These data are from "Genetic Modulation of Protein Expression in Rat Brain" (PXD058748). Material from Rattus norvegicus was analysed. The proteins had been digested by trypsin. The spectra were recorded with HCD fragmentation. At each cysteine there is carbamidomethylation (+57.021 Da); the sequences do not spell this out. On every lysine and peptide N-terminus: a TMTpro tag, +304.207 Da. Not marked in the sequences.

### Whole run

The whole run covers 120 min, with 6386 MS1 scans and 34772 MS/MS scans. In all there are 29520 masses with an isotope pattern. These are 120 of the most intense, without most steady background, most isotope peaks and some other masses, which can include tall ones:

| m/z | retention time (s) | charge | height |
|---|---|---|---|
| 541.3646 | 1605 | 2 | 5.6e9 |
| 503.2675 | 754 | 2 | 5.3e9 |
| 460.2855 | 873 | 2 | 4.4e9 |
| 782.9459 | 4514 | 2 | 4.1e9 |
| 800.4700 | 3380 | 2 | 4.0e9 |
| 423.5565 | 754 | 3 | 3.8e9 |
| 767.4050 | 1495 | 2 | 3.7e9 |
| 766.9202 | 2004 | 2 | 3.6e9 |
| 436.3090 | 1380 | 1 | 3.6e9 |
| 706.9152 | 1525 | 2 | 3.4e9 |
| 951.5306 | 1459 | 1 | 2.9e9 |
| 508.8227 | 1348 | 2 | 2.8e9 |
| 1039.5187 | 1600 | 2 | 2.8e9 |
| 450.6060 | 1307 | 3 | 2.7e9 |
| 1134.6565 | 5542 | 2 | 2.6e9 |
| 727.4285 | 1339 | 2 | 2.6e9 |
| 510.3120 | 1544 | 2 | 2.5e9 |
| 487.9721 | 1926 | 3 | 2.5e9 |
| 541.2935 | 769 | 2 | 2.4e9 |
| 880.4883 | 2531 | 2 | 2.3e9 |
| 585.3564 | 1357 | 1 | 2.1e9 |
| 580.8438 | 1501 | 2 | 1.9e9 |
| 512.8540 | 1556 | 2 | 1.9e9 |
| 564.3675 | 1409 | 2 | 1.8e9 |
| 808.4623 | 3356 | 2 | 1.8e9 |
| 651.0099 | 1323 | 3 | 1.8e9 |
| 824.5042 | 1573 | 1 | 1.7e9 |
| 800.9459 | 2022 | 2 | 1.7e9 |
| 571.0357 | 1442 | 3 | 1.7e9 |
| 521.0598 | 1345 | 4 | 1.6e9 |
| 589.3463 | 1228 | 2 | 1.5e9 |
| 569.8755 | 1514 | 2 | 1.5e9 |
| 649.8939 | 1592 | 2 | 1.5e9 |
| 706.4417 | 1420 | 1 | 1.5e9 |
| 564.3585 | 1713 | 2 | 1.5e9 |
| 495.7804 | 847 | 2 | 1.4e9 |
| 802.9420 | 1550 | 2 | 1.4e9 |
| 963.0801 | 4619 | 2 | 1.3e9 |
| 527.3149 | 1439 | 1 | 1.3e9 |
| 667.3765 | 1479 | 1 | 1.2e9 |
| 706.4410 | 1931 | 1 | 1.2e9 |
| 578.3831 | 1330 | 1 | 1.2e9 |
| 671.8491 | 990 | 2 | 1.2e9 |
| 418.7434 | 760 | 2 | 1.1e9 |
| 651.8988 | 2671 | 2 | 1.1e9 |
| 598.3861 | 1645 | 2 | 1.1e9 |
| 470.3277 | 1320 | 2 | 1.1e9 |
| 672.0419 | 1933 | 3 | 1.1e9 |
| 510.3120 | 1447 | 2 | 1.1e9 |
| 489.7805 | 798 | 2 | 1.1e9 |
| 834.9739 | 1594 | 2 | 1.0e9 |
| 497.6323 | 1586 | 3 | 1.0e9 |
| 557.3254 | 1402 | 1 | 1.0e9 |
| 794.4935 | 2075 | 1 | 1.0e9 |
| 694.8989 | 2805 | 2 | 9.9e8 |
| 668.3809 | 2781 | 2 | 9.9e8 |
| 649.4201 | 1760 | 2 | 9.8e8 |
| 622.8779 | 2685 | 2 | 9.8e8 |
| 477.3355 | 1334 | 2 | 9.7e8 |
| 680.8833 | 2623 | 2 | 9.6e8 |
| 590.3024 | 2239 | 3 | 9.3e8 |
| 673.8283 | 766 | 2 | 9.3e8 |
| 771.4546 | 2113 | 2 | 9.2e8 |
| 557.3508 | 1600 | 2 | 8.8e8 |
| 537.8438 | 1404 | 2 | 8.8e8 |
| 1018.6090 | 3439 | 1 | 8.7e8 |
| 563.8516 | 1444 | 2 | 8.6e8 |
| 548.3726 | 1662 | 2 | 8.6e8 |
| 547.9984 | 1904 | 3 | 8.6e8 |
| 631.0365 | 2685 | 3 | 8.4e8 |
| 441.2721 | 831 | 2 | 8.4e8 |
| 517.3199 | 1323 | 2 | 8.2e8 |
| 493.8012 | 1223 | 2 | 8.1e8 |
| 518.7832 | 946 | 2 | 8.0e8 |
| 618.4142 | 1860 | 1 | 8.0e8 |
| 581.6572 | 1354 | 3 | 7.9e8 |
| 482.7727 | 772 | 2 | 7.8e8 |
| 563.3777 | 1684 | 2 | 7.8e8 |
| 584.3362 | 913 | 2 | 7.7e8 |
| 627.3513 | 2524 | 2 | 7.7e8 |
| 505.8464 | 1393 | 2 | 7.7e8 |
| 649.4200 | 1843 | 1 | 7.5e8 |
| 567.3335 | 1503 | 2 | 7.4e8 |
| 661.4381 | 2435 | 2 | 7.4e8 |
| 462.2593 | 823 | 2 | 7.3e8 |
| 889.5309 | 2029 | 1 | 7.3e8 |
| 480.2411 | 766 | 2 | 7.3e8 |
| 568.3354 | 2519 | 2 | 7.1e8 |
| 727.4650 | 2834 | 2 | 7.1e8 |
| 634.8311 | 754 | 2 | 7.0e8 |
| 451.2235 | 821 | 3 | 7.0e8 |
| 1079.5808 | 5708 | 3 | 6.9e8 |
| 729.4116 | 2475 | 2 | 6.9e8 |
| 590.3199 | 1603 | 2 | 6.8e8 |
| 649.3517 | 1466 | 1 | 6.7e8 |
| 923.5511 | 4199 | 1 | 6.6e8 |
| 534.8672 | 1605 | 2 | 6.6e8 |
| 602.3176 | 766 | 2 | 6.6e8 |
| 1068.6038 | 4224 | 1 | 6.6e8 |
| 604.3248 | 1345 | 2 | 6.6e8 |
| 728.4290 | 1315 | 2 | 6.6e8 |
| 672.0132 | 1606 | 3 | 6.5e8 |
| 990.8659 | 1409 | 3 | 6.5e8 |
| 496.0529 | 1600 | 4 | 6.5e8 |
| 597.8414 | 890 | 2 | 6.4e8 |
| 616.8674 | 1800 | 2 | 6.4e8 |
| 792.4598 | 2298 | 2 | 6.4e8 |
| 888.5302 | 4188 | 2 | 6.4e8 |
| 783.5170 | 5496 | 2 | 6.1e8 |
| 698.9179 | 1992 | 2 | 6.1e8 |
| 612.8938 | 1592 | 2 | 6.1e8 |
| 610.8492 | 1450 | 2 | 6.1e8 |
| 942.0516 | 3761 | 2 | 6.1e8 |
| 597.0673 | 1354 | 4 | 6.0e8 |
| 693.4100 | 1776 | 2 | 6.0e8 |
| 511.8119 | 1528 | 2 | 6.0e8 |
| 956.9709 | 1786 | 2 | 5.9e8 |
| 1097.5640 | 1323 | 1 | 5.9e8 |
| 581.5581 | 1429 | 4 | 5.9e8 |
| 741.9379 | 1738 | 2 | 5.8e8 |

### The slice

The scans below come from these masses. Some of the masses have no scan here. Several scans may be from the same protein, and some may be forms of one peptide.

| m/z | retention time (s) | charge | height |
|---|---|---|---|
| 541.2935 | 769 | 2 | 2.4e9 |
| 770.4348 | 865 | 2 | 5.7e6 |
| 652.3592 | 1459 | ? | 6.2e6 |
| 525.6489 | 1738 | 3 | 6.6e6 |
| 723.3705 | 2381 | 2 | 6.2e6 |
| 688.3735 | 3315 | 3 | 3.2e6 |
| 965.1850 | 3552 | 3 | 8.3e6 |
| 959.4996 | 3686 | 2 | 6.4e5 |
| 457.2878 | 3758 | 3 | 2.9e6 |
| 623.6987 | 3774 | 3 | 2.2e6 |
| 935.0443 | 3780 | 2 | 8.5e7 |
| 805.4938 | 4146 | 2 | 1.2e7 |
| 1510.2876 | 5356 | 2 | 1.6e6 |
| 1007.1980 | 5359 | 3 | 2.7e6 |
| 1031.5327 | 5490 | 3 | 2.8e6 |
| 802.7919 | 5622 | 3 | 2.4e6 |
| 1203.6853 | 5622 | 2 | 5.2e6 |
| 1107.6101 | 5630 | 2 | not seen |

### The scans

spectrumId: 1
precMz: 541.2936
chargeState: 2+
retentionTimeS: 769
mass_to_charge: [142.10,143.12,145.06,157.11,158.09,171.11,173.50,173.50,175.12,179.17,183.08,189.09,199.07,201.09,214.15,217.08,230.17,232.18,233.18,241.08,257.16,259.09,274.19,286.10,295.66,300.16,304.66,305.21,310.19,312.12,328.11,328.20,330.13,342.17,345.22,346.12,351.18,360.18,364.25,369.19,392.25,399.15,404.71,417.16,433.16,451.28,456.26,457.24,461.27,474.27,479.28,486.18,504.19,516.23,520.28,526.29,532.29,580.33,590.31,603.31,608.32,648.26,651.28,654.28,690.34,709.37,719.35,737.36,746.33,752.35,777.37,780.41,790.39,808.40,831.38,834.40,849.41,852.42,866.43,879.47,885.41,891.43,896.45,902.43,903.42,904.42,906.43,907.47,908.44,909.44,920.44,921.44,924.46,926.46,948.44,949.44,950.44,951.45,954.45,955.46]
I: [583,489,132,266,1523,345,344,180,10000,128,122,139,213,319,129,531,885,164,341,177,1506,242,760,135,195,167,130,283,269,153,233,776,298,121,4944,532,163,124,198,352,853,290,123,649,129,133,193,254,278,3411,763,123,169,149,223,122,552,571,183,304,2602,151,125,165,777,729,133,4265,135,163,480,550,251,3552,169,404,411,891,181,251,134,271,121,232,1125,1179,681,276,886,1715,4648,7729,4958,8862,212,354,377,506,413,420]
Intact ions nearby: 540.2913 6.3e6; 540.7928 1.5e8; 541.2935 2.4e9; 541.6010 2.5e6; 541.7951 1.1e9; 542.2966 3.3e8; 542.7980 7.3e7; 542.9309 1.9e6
Fragment annotation: {"y1": 175.12, "y2": 274.19, "y3": 345.22, "y4": 474.27, "y5": 603.31, "y6": 690.34, "b1": 392.25, "b2": 479.28, "b3": 608.32, "b4": 737.36, "b5": 808.40, "b6": 907.47, "y1-18": 157.11, "y1-17": 158.09, "y2-17": 257.16, "y3-17": 328.20, "y4-18": 456.26, "y4-17": 457.24, "b2-18": 461.27, "b3-18": 590.31, "b4-18": 719.35, "b5-18": 790.39, "a1": 364.25, "a2": 451.28, "a3": 580.33, "a4": 709.37, "a5": 780.41, "a6": 879.47, "parent-18(2+)": 532.29, "int AV-28": 143.12, "int AV": 171.11, "int EA-18": 183.08, "int SE-28": 189.09, "int SE-18": 199.07, "int EA": 201.09, "int SE": 217.08, "int EE-18": 241.08, "int EE": 259.09, "int EAV": 300.16, "int EEA-18": 312.12, "int SEE-18": 328.11, "int EEA": 330.13, "int SEE": 346.12, "int SEEA": 417.16, "tag ion": 305.21}
Possible identities: {"SSEEAVR": "99%"}
Protein: Tubulin polymerization-promoting protein (Tppp, D3ZQL7)

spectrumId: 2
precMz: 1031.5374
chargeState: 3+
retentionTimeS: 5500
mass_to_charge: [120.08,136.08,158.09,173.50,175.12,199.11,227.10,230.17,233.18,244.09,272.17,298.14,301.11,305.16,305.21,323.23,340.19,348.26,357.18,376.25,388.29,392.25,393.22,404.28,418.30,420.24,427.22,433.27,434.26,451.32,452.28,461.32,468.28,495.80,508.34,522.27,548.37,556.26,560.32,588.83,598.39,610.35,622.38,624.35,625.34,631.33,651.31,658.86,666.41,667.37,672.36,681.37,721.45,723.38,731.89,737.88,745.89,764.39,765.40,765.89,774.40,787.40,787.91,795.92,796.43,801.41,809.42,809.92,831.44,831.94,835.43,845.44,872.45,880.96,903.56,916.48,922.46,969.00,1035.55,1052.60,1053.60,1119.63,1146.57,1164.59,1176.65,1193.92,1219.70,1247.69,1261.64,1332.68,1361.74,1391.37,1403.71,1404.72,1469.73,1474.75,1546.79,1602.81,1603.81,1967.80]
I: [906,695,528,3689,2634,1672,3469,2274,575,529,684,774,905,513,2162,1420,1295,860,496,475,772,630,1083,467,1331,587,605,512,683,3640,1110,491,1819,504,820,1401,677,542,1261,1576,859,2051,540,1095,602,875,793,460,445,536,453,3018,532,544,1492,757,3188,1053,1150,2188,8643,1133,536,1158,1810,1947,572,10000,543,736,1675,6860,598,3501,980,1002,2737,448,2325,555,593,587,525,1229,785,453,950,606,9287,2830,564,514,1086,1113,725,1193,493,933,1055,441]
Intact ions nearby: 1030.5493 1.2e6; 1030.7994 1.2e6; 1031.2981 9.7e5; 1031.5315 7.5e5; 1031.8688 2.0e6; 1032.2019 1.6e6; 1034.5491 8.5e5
Fragment annotation: {"y1": 175.12, "y3": 393.22, "y4": 522.27, "y5": 651.31, "y6": 764.39, "y7": 835.43, "y8": 922.46, "y9": 1035.55, "y10": 1164.59, "y11": 1261.64, "y11(2+)": 631.33, "y12": 1332.68, "y13": 1403.71, "y14": 1474.75, "y14(2+)": 737.88, "y16": 1602.81, "b1": 461.32, "b5": 903.56, "b5(2+)": 452.28, "b6(2+)": 495.80, "b7": 1119.63, "b7(2+)": 560.32, "b8": 1176.65, "b8(2+)": 588.83, "b9": 1247.69, "b9(2+)": 624.35, "b10": 1361.74, "b10(2+)": 681.37, "b11(2+)": 745.89, "b12(2+)": 774.40, "b13(2+)": 809.92, "b14(2+)": 845.44, "b15(2+)": 880.96, "b16(2+)": 916.48, "y1-17": 158.09, "y2-17": 305.16, "b10-18(2+)": 672.36, "b12-18(2+)": 765.40, "b12-17(2+)": 765.89, "b13-17(2+)": 801.41, "b15-17(2+)": 872.45, "a9": 1219.70, "parent(2+)": 1546.79, "int PE-28": 199.11, "int PE": 227.10, "int NE": 244.09, "int APE": 298.14, "int NEG": 301.11, "int PEL": 340.19, "int PELS": 427.22, "imm F": 120.08, "tag ion": 305.21, "y13 13C": 1404.72, "y16 13C": 1603.81}
Possible identities: {"RLSLESEGANEGAAAAPELSALEEAFR": "90%"}
Protein: Tubulin polymerization-promoting protein (Tppp, D3ZQL7)

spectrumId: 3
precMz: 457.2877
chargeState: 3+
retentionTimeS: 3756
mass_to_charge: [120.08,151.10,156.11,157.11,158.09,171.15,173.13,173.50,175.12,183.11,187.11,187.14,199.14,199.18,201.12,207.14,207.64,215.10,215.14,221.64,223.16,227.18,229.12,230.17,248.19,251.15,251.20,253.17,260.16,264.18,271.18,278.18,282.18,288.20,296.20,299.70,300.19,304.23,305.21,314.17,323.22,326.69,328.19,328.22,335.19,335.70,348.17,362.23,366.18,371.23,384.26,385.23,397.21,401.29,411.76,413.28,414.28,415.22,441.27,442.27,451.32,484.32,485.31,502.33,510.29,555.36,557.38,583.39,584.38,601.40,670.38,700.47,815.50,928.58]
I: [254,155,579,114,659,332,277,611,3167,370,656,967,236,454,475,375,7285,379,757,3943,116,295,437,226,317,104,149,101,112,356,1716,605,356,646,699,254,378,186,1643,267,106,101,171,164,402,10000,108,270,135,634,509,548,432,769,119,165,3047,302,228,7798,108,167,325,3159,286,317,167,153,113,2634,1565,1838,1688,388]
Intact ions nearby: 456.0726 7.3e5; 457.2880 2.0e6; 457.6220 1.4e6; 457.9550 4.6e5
Fragment annotation: {"y1": 175.12, "y2": 288.20, "y3": 401.29, "y4": 502.33, "y5": 601.40, "y6": 700.47, "y7": 815.50, "y8": 928.58, "b1": 442.27, "b1(2+)": 221.64, "b2": 555.36, "b2(2+)": 278.18, "b3": 670.38, "b3(2+)": 335.70, "b4(2+)": 385.23, "y1-18": 157.11, "y1-17": 158.09, "y2-17": 271.18, "y3-17": 384.26, "y4-18": 484.32, "y4-17": 485.31, "y5-18": 583.39, "y5-17": 584.38, "b3-18(2+)": 326.69, "a1": 414.28, "int VV-28": 171.15, "int VT-28": 173.13, "int VT-18": 183.11, "int DV-28": 187.11, "int TL-28": 187.14, "int VV": 199.14, "int LL-28": 199.18, "int VT": 201.12, "int DV": 215.10, "int TL": 215.14, "int LL": 227.18, "int LD": 229.12, "int VVT-18": 282.18, "int VVT": 300.19, "int DVV": 314.17, "int LDV": 328.19, "int TLL": 328.22, "int VVTL": 413.28, "int DVVT": 415.22, "tag ion": 305.21}
Possible identities: {"HLDVVTLLR": "99%"}
Protein: Voltage-dependent L-type calcium channel subunit alpha-1C (Cacna1c, P22002) (or a close relative)

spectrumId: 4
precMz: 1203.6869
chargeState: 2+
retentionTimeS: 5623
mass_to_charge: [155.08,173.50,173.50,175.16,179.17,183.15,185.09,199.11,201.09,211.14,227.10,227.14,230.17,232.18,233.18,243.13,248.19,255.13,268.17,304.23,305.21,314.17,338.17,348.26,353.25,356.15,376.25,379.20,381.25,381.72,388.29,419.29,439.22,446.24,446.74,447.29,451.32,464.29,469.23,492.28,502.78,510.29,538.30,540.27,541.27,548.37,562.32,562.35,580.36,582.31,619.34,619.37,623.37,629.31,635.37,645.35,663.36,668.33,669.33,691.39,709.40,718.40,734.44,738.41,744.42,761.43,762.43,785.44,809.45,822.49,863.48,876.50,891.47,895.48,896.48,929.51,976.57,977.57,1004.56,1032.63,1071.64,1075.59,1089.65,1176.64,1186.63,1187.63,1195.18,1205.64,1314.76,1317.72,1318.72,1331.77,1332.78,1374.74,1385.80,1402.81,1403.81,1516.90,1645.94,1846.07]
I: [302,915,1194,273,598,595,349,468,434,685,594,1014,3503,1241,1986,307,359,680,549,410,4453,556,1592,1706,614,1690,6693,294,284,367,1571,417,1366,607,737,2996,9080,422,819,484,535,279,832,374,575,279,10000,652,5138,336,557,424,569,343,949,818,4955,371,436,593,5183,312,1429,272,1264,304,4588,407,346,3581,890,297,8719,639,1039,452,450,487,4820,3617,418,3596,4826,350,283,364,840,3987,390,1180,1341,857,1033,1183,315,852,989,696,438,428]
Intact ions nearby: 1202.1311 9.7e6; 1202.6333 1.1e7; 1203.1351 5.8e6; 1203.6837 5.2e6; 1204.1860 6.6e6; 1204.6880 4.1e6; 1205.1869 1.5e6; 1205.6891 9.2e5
Fragment annotation: {"y1": 451.32, "y2": 580.36, "y3": 709.40, "y4": 822.49, "y6": 1032.63, "y7": 1089.65, "y9": 1331.77, "y10": 1402.81, "b1": 376.25, "b2": 447.29, "b3": 562.32, "b4": 663.36, "b5": 762.43, "b6": 891.47, "b7": 1004.56, "b8": 1075.59, "b10": 1317.72, "b11": 1374.74, "y2-18": 562.35, "y3-18": 691.39, "y7-18": 1071.64, "b4-18": 645.35, "b5-18": 744.42, "b9-18": 1186.63, "a1": 348.26, "a2": 419.29, "a4": 635.37, "a5": 734.44, "a6": 863.48, "a7": 976.57, "parent-17(2+)": 1195.18, "int GP": 155.08, "int PL-28": 183.15, "int AE": 201.09, "int PL": 211.14, "int EL": 243.13, "int LGP": 268.17, "int ELA": 314.17, "int LGPL": 381.25, "int PLLEE": 582.31, "tag ion": 305.21, "a7 13C": 977.57, "b9-18 13C": 1187.63, "b10 13C": 1318.72, "y9 13C": 1332.78, "y10 13C": 1403.81}
Possible identities: {"AADTVELAELGPLLEEK": "99%"}
Protein: Adiponectin receptor 1, isoform CRA_a (Adipor1, A6ICB9)

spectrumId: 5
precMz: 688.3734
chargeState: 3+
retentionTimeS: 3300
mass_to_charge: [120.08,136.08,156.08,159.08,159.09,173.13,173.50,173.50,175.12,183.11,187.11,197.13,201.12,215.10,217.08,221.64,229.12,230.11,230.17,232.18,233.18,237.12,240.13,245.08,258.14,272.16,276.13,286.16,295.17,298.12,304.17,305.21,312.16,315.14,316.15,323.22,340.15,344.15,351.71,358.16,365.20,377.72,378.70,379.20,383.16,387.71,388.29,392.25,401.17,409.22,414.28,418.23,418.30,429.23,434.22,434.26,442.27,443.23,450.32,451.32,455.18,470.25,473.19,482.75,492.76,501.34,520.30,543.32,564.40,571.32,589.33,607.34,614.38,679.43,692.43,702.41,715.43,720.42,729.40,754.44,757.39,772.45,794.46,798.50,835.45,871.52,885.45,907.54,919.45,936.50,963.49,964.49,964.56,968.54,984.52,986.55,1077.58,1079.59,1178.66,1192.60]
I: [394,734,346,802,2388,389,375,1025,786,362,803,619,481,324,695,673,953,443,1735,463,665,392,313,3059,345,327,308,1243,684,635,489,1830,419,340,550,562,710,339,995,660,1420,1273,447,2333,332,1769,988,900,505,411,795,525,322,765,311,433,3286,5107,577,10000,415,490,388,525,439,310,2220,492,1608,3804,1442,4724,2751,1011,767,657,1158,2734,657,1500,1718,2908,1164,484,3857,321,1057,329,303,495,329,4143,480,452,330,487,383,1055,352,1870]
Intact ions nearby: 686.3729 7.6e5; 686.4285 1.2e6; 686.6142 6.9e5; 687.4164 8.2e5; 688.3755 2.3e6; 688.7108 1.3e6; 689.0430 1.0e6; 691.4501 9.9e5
Fragment annotation: {"y1": 451.32, "y2": 614.38, "y3": 715.43, "y4": 772.45, "y5": 871.52, "y6": 986.55, "b1": 392.25, "b2": 520.30, "b3": 607.34, "b4": 720.42, "b5": 835.45, "b6": 964.49, "b7": 1077.58, "b8": 1192.60, "y4-18": 754.44, "y4-18(2+)": 377.72, "y6-18": 968.54, "b3-18": 589.33, "b4-18": 702.41, "a4": 692.43, "a6": 936.50, "int VGT-18": 240.13, "int VGT": 258.14, "int SID": 316.15, "int IDE-18": 340.15, "int IDE": 358.16, "int DEID": 473.19, "imm Y": 136.08, "tag ion": 305.21}
Possible identities: {"SQSIDEIDVGTYK": "99%"}
Protein: Leucine-rich repeat-containing protein 7 (Lrrc7, P70587)

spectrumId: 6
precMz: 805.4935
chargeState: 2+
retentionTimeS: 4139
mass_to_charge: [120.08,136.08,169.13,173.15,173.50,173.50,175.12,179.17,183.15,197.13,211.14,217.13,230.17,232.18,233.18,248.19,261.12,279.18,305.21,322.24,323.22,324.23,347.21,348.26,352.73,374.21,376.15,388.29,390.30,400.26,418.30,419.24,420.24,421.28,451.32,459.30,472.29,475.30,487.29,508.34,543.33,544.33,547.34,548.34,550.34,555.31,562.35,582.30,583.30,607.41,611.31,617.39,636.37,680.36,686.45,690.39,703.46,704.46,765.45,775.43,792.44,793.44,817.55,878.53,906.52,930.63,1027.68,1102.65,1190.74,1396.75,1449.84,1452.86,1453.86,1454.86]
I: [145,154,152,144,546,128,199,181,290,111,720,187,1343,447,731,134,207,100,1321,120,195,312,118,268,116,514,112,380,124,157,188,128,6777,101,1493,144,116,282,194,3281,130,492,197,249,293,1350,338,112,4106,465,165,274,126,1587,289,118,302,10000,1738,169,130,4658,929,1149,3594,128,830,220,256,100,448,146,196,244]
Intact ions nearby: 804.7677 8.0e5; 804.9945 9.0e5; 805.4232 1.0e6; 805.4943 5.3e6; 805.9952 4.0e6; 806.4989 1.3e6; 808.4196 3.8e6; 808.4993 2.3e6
Fragment annotation: {"y1": 451.32, "y2": 508.34, "y3": 607.41, "y4": 704.46, "y4(2+)": 352.73, "y5": 817.55, "y6": 930.63, "y7": 1027.68, "y8": 1190.74, "b1": 420.24, "b2": 583.30, "b3": 680.36, "b4": 793.44, "b5": 906.52, "b7": 1102.65, "y4-18": 686.45, "b4-18": 775.43, "a2": 555.31, "a4": 765.45, "a5": 878.53, "int PV-28": 169.13, "int PL-28": 183.15, "int PV": 197.13, "int PL": 211.14, "int YP": 261.12, "int PLI": 324.23, "int YPL": 374.21, "int PLIP": 421.28, "int YPLI": 487.29, "imm Y": 136.08, "tag ion": 305.21}
Possible identities: {"DYPLIPVGK": "99%"}
Protein: Catalase (Cat, P04762)

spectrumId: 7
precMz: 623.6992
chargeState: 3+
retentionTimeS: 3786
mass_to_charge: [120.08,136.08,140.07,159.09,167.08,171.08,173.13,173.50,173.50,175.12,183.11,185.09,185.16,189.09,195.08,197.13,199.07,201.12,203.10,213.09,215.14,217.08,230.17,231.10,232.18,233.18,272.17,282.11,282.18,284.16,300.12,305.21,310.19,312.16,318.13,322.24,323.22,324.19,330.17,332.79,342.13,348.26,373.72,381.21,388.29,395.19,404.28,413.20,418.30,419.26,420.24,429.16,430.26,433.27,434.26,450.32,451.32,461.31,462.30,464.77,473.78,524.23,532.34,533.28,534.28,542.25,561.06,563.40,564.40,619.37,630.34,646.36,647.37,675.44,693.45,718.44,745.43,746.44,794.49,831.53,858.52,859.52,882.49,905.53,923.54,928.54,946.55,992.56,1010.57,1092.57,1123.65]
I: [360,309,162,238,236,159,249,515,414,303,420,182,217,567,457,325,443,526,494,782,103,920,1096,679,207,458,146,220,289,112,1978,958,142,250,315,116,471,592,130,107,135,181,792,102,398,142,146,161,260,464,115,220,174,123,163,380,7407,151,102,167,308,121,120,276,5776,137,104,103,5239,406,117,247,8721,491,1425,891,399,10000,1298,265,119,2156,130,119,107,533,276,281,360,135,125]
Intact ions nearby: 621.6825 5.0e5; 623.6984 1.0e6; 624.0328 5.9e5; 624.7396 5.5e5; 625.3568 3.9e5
Fragment annotation: {"y1": 451.32, "y2": 564.40, "y3": 693.45, "y4": 794.49, "y5": 923.54, "y6": 1010.57, "y7": 1123.65, "b1": 419.26, "b2": 534.28, "b3": 647.37, "b4": 746.44, "b5": 859.52, "b6": 946.55, "y3-18": 675.44, "y5-18": 905.53, "y6-18": 992.56, "b3-17": 630.34, "b6-18": 928.54, "a3": 619.37, "a4": 718.44, "a5": 831.53, "int IS-28": 173.13, "int IS-18": 183.11, "int SE-28": 189.09, "int SE-18": 199.07, "int IS": 201.12, "int ET-28": 203.10, "int ET-18": 213.09, "int SE": 217.08, "int ET": 231.10, "int SET-18": 300.12, "int ISE-18": 312.16, "int SET": 318.13, "int ISE": 330.17, "tag ion": 305.21}
Possible identities: {"NDLVISETELK": "99%"}
Protein: Adenylyl cyclase-associated protein 2 (Cap2, P52481)

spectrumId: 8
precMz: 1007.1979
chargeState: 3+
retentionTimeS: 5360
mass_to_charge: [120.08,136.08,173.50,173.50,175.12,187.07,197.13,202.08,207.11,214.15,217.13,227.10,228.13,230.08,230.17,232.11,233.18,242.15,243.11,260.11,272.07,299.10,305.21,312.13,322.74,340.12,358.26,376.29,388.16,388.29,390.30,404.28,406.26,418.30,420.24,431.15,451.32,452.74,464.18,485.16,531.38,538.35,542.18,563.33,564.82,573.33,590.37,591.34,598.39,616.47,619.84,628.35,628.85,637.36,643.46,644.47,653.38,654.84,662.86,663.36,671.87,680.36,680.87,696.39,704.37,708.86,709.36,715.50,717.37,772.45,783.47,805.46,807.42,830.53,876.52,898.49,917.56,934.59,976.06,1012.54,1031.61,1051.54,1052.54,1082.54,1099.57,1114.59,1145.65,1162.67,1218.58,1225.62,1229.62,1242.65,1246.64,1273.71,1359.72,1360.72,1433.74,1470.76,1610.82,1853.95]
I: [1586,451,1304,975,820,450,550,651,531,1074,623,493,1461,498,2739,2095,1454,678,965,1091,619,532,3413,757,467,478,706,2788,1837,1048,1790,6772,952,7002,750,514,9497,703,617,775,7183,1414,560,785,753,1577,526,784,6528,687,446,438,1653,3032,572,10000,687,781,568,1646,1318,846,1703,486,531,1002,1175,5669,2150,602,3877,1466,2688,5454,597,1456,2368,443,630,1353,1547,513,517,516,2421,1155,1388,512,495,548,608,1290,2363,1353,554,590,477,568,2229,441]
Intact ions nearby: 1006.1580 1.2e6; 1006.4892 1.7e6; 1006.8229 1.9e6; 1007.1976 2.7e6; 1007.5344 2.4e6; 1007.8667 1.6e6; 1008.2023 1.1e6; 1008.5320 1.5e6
Fragment annotation: {"y1": 451.32, "y2": 598.39, "y4": 783.47, "y5": 898.49, "y6": 1012.54, "y7": 1099.57, "y8": 1246.64, "y9": 1359.72, "y9(2+)": 680.36, "b1": 418.30, "b2": 531.38, "b3": 644.47, "b4": 715.50, "b5": 830.53, "b6": 917.56, "b7": 1031.61, "b8": 1145.65, "b9": 1273.71, "b10": 1433.74, "y7-17": 1082.54, "y8-17": 1229.62, "y10-17": 1470.76, "a1": 390.30, "a3": 616.47, "int AD": 187.07, "int SN": 202.08, "int QI-28": 214.15, "int VQ": 228.13, "int ND": 230.08, "int CV-28": 232.11, "int QI": 242.15, "int NQ": 243.11, "int CV": 260.11, "int QCV": 388.16, "int DSNN": 431.15, "int FSND": 464.18, "imm F": 120.08, "tag ion": 305.21, "y9 13C": 1360.72}
Possible identities: {"ILIADSNNQCVQIFSNDGQFK": "99%"}
Protein: Tripartite motif-containing protein 2 (Trim2, D3ZQG6)

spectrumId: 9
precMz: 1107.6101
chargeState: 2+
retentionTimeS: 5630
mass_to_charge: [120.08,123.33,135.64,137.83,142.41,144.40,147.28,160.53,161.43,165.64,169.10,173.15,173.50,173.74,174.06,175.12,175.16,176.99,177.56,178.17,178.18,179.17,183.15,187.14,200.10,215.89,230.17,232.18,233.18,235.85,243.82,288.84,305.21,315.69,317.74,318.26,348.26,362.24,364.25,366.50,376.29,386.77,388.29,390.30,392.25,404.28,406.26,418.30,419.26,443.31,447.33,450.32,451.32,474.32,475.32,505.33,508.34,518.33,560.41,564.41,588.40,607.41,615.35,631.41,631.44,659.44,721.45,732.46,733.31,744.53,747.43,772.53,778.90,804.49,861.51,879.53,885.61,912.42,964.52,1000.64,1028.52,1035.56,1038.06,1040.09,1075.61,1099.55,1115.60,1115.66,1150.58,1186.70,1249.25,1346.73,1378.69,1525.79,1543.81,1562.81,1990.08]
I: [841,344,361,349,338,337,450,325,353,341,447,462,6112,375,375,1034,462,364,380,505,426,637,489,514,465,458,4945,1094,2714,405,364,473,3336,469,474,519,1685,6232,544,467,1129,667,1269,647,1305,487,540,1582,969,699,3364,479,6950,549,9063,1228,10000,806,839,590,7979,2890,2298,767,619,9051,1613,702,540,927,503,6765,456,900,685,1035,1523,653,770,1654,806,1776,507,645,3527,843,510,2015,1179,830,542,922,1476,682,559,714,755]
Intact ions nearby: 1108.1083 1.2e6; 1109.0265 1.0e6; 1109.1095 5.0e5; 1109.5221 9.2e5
Fragment annotation: {"y1": 451.32, "y2": 508.34, "y3": 607.41, "y4": 721.45, "y6": 1028.52, "y7": 1099.55, "b1": 362.24, "b2": 475.32, "b3": 588.40, "b4": 659.44, "b5": 772.53, "b6": 885.61, "b7": 1000.64, "b8": 1115.66, "b9": 1186.70, "b10": 1346.73, "y5-64": 804.49, "y6-64": 964.52, "y7-64": 1035.56, "y8-64": 1150.58, "y10-64": 1378.69, "y12-64": 1562.81, "b12-64": 1543.81, "a2": 447.33, "a3": 560.41, "a4": 631.44, "a5": 744.53, "parent-64(2+)": 1075.61, "tag ion": 305.21}
Possible identities: {"GIIAILDDACM(+15.99)NVGK": "99%"}
Protein: Unconventional myosin-Id (Myo1d, Q63357)

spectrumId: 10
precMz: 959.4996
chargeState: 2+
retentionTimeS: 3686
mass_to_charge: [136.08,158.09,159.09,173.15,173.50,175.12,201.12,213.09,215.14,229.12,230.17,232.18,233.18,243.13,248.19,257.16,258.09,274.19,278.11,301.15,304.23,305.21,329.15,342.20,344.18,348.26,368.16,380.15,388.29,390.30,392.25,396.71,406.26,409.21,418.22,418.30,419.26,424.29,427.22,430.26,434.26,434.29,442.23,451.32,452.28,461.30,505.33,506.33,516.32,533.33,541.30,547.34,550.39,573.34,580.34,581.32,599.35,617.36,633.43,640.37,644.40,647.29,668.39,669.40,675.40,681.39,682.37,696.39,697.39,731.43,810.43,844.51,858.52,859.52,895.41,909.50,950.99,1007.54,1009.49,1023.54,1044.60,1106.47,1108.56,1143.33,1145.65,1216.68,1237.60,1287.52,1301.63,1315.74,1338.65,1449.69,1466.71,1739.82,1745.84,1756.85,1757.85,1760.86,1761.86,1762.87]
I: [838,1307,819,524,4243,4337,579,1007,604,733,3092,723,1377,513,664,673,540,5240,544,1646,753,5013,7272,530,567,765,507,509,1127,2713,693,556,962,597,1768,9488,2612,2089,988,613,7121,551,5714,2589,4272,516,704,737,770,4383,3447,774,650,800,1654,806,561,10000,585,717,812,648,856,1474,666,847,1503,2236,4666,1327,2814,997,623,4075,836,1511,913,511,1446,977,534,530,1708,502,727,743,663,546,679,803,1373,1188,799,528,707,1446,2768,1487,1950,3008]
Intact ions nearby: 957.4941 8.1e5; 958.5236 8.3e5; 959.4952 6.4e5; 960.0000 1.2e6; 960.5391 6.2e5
Fragment annotation: {"y1": 175.12, "y2": 274.19, "y4": 516.32, "y5": 617.36, "y8": 1009.49, "y9": 1108.56, "y10": 1237.60, "y11": 1338.65, "y12": 1466.71, "b1": 452.28, "b2": 580.34, "b3": 681.39, "b4": 810.43, "b5": 909.50, "b6": 1023.54, "b8": 1301.63, "y1-17": 158.09, "y2-17": 257.16, "y5-18": 599.35, "y12-17": 1449.69, "a1": 424.29, "parent-17(2+)": 950.99, "int LEV": 342.20, "int TLE": 344.18, "int YDT": 380.15, "imm Y": 136.08, "tag ion": 305.21}
Possible identities: {"FQTEVNYDTLEVR": "99%"}
Protein: Multiple domain complement regulator 1 (Csmd1, Q45NC2)

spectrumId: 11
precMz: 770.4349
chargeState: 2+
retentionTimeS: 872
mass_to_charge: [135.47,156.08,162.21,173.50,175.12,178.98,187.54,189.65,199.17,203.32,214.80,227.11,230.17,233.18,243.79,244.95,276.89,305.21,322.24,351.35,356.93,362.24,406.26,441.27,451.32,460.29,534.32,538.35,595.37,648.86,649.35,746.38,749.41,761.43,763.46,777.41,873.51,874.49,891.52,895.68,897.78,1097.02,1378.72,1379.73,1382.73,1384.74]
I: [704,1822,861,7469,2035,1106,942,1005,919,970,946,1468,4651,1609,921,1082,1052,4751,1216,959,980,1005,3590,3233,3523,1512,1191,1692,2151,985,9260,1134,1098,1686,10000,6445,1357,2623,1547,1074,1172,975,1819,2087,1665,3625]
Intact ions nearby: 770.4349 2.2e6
Fragment annotation: {"y1": 451.32, "y2": 538.35, "y3": 595.37, "y5": 763.46, "y6": 891.52, "b1": 406.26, "b2": 534.32, "b3": 649.35, "b4": 777.41, "y6-18": 873.51, "y6-17": 874.49, "a4": 749.41, "parent-18(2+)": 761.43, "tag ion": 305.21}
Possible identities: {"TQDQPAGSK": "99%"}
Protein: Rho GTPase activating protein 23 (Arhgap23, F1M2D4)

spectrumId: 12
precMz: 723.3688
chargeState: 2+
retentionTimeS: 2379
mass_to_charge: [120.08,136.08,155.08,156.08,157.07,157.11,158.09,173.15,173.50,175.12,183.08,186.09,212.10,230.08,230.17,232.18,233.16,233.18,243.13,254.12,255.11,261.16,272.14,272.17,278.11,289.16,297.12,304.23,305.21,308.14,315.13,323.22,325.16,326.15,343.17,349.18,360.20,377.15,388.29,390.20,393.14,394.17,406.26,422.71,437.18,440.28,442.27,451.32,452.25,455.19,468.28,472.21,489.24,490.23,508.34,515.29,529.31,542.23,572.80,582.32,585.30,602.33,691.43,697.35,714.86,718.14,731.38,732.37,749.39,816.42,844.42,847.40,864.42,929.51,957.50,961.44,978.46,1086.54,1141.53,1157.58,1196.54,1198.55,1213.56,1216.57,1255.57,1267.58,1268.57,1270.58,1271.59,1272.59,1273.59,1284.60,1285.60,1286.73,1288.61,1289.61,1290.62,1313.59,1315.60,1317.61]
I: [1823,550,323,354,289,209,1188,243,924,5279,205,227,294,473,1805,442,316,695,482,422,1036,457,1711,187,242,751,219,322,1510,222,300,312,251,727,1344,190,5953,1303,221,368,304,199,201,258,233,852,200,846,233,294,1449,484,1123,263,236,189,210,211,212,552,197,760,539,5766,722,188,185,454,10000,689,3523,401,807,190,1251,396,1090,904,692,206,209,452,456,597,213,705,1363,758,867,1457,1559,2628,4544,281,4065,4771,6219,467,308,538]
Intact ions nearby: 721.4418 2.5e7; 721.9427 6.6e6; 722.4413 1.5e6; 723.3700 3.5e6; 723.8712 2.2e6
Fragment annotation: {"y1": 175.12, "y2": 289.16, "y3": 360.20, "y4": 489.24, "y5": 602.33, "y6": 749.39, "y7": 864.42, "y8": 978.46, "b1": 468.28, "b2": 582.32, "b3": 697.35, "b4": 844.42, "b5": 957.50, "b6": 1086.54, "b7": 1157.58, "y1-18": 157.11, "y1-17": 158.09, "y2-17": 272.14, "y3-17": 343.17, "y4-17": 472.21, "y5-17": 585.30, "y6-18": 731.38, "y6-17": 732.37, "y7-17": 847.40, "y8-17": 961.44, "a1": 440.28, "a4": 816.42, "a5": 929.51, "parent-17(2+)": 714.86, "int AN": 186.09, "int ND": 230.08, "int FI-28": 233.16, "int IE": 243.13, "int FI": 261.16, "int EAN-18": 297.12, "int EAN": 315.13, "int NDF": 377.15, "int FIE": 390.20, "int NDFI": 490.23, "imm F": 120.08, "imm Y": 136.08, "tag ion": 305.21}
Possible identities: {"YNDFIEANR": "99%"}
Protein: Rho GTPase activating protein 23 (Arhgap23, F1M2D4)

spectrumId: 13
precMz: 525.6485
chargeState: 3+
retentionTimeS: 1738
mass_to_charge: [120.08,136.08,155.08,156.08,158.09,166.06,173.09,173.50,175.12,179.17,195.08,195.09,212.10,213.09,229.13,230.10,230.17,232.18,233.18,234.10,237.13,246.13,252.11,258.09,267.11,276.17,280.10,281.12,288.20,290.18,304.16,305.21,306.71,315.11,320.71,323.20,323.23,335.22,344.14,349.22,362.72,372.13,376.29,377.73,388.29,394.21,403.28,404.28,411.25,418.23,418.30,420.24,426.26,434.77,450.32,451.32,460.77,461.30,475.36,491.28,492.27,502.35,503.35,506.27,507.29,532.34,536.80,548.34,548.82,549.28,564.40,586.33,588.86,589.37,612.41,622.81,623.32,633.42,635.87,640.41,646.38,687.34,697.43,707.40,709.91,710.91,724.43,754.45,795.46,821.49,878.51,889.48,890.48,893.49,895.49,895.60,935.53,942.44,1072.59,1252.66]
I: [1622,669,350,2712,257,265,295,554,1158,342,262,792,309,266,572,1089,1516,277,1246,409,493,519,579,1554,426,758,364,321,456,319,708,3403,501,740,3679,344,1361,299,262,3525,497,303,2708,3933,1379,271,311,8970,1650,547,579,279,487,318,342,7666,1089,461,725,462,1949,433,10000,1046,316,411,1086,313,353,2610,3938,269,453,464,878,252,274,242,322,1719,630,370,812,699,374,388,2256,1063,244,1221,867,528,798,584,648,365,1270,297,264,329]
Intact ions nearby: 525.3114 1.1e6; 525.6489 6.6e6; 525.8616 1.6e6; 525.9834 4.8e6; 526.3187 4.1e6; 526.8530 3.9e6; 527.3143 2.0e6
Fragment annotation: {"y1": 451.32, "y2": 564.40, "y3": 724.43, "y3(2+)": 362.72, "y4": 821.49, "y4(2+)": 411.25, "y5": 878.51, "y6": 935.53, "y7": 1072.59, "y7(2+)": 536.80, "y8(2+)": 586.33, "b1": 404.28, "b2": 503.35, "b3": 640.41, "b3(2+)": 320.71, "b4": 697.43, "b4(2+)": 349.22, "b5": 754.45, "b5(2+)": 377.73, "b6(2+)": 426.26, "b7(2+)": 506.27, "y3-17": 707.40, "a1": 376.29, "a2": 475.36, "a3": 612.41, "int GP": 155.08, "int HG": 195.09, "int GGP": 212.10, "int PC-28": 230.10, "int VH": 237.13, "int HGG": 252.11, "int PC": 258.09, "int GPC": 315.11, "int GGPC": 372.13, "tag ion": 305.21}
Possible identities: {"VVHGGPCLK": "99%"}
Protein: Kallikrein i (Klk6, A0A1R3UDT9)

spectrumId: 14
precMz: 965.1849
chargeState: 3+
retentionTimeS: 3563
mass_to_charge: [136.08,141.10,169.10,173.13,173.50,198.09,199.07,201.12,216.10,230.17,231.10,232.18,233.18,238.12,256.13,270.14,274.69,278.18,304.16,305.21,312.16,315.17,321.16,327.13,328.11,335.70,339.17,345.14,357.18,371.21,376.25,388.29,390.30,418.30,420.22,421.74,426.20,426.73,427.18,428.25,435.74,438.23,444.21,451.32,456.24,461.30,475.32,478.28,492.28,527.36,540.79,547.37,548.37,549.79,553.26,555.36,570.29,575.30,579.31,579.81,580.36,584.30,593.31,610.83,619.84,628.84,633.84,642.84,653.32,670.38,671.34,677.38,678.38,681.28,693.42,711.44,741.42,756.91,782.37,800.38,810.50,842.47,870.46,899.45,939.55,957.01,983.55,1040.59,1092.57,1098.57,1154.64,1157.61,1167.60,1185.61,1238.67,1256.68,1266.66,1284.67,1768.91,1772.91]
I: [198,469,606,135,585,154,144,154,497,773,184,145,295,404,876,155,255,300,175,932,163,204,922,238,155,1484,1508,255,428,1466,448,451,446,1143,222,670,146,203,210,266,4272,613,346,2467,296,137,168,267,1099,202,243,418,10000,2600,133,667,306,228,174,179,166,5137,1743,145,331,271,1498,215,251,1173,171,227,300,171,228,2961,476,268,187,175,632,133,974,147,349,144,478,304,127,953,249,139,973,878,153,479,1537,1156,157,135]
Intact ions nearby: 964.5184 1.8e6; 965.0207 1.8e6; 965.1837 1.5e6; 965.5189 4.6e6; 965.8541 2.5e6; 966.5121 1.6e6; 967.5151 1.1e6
Fragment annotation: {"y1": 451.32, "y2": 548.37, "y2(2+)": 274.69, "y3": 711.44, "y4": 810.50, "y5": 939.55, "y6": 1040.59, "y7": 1154.64, "y11(2+)": 756.91, "b1": 418.30, "b2": 555.36, "b2(2+)": 278.18, "b3": 670.38, "b3(2+)": 335.70, "b4": 741.42, "b4(2+)": 371.21, "b5": 870.46, "b5(2+)": 435.74, "b6": 983.55, "b6(2+)": 492.28, "b7": 1098.57, "b7(2+)": 549.79, "b8": 1185.61, "b8(2+)": 593.31, "b9": 1284.67, "b9(2+)": 642.84, "y3-18": 693.42, "b5-18(2+)": 426.73, "b7-18(2+)": 540.79, "b8-18": 1167.60, "b8-18(2+)": 584.30, "b9-18": 1266.66, "b9-18(2+)": 633.84, "a1": 390.30, "a2": 527.36, "a5": 842.47, "a8": 1157.61, "a9": 1256.68, "int PA-28": 141.10, "int PA": 169.10, "int TV-28": 173.13, "int NT-18": 198.09, "int TV": 201.12, "int NT": 216.10, "int TE": 231.10, "int PAS-18": 238.12, "int PAS": 256.13, "int TVN": 315.17, "int NTE-18": 327.13, "int NTE": 345.14, "int PAST": 357.18, "int VNTE": 444.21, "int PASTV": 456.24, "int PASTVN": 570.29, "imm Y": 136.08, "tag ion": 305.21}
Possible identities: {"LHDAELDSVPASTVNTEVYPK": "99%"}
Protein: Synaptosomal-associated protein 29 (Snap29, F7FPA1)

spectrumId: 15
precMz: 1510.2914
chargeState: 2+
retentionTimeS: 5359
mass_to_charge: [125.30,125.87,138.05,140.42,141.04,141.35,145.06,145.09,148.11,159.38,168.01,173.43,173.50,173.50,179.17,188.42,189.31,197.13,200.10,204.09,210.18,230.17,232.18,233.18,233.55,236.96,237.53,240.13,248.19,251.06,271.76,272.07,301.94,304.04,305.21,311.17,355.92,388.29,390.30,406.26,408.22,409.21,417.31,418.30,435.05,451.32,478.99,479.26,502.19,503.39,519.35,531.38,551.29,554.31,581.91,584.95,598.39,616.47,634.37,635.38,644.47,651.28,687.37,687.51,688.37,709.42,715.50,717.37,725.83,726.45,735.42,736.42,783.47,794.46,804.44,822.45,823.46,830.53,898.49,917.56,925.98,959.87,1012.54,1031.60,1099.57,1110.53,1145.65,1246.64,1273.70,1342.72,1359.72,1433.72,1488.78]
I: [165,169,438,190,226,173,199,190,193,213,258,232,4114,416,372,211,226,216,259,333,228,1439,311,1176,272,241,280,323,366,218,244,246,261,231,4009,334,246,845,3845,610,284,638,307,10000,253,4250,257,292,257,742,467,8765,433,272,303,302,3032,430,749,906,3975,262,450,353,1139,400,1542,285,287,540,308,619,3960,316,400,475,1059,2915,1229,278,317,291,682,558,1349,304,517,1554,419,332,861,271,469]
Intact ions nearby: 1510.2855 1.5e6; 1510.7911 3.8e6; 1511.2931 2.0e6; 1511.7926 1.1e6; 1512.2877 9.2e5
Same neutral mass as scan 8, at another charge and at about the same time. Shared peaks include that scan's y1, y2, y4, y5, y6, y7, y8 and y9.
Fragment annotation: {"y1": 451.32, "y2": 598.39, "y3": 726.45, "y4": 783.47, "y5": 898.49, "y6": 1012.54, "y7": 1099.57, "y8": 1246.64, "y9": 1359.72, "b1": 418.30, "b2": 531.38, "b3": 644.47, "b4": 715.50, "b5": 830.53, "b6": 917.56, "b7": 1031.60, "b8": 1145.65, "b9": 1273.70, "y3-17": 709.42, "a1": 390.30, "a2": 503.39, "a3": 616.47, "a4": 687.51, "tag ion": 305.21}
Possible identities: {"ILIADSNNQCVQIFSNDGQFK": "99%"}
Protein: Tripartite motif-containing protein 2 (Trim2, D3ZQG6)

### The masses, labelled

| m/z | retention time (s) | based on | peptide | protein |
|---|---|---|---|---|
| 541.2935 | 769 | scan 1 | SSEEAVR | Tppp |
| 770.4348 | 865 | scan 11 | TQDQPAGSK | Arhgap23 |
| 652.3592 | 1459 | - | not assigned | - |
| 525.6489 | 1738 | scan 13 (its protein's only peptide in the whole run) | VVHGGPCLK | Klk6 (rests on one peptide) |
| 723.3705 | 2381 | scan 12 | YNDFIEANR | Arhgap23 |
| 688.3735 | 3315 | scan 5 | SQSIDEIDVGTYK | Lrrc7 |
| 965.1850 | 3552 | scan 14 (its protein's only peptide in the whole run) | LHDAELDSVPASTVNTEVYPK | Snap29 (rests on one peptide) |
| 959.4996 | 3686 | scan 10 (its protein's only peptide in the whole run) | FQTEVNYDTLEVR | Csmd1 (rests on one peptide) |
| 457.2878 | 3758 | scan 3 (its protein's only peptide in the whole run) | HLDVVTLLR | Cacna1c (or a close relative) (rests on one peptide) |
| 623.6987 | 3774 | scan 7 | NDLVISETELK | Cap2 |
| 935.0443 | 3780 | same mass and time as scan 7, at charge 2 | NDLVISETELK | Cap2 |
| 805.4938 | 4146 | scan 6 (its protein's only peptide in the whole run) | DYPLIPVGK | Cat (rests on one peptide) |
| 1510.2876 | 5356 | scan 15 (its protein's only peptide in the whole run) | ILIADSNNQCVQIFSNDGQFK | Trim2 (rests on one peptide) |
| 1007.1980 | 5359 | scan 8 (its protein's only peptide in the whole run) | ILIADSNNQCVQIFSNDGQFK | Trim2 (rests on one peptide) |
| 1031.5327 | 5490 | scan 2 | RLSLESEGANEGAAAAPELSALEEAFR | Tppp |
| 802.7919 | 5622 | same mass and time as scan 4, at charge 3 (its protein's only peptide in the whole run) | AADTVELAELGPLLEEK | Adipor1 (rests on one peptide) |
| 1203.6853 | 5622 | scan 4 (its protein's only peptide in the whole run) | AADTVELAELGPLLEEK | Adipor1 (rests on one peptide) |
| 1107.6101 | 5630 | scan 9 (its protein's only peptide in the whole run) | GIIAILDDACM(+15.99)NVGK | Myo1d (rests on one peptide) |

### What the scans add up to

- Scans 1 and 2: 2 peptides of Tubulin polymerization-promoting protein (Tppp, D3ZQL7). These scans cover residues 29-55 and 131-137 of its 218 residues.
- Scans 11 and 12: 2 peptides of Rho GTPase activating protein 23 (Arhgap23, F1M2D4). These scans cover residues 895-903 and 1025-1033 of its 1505 residues.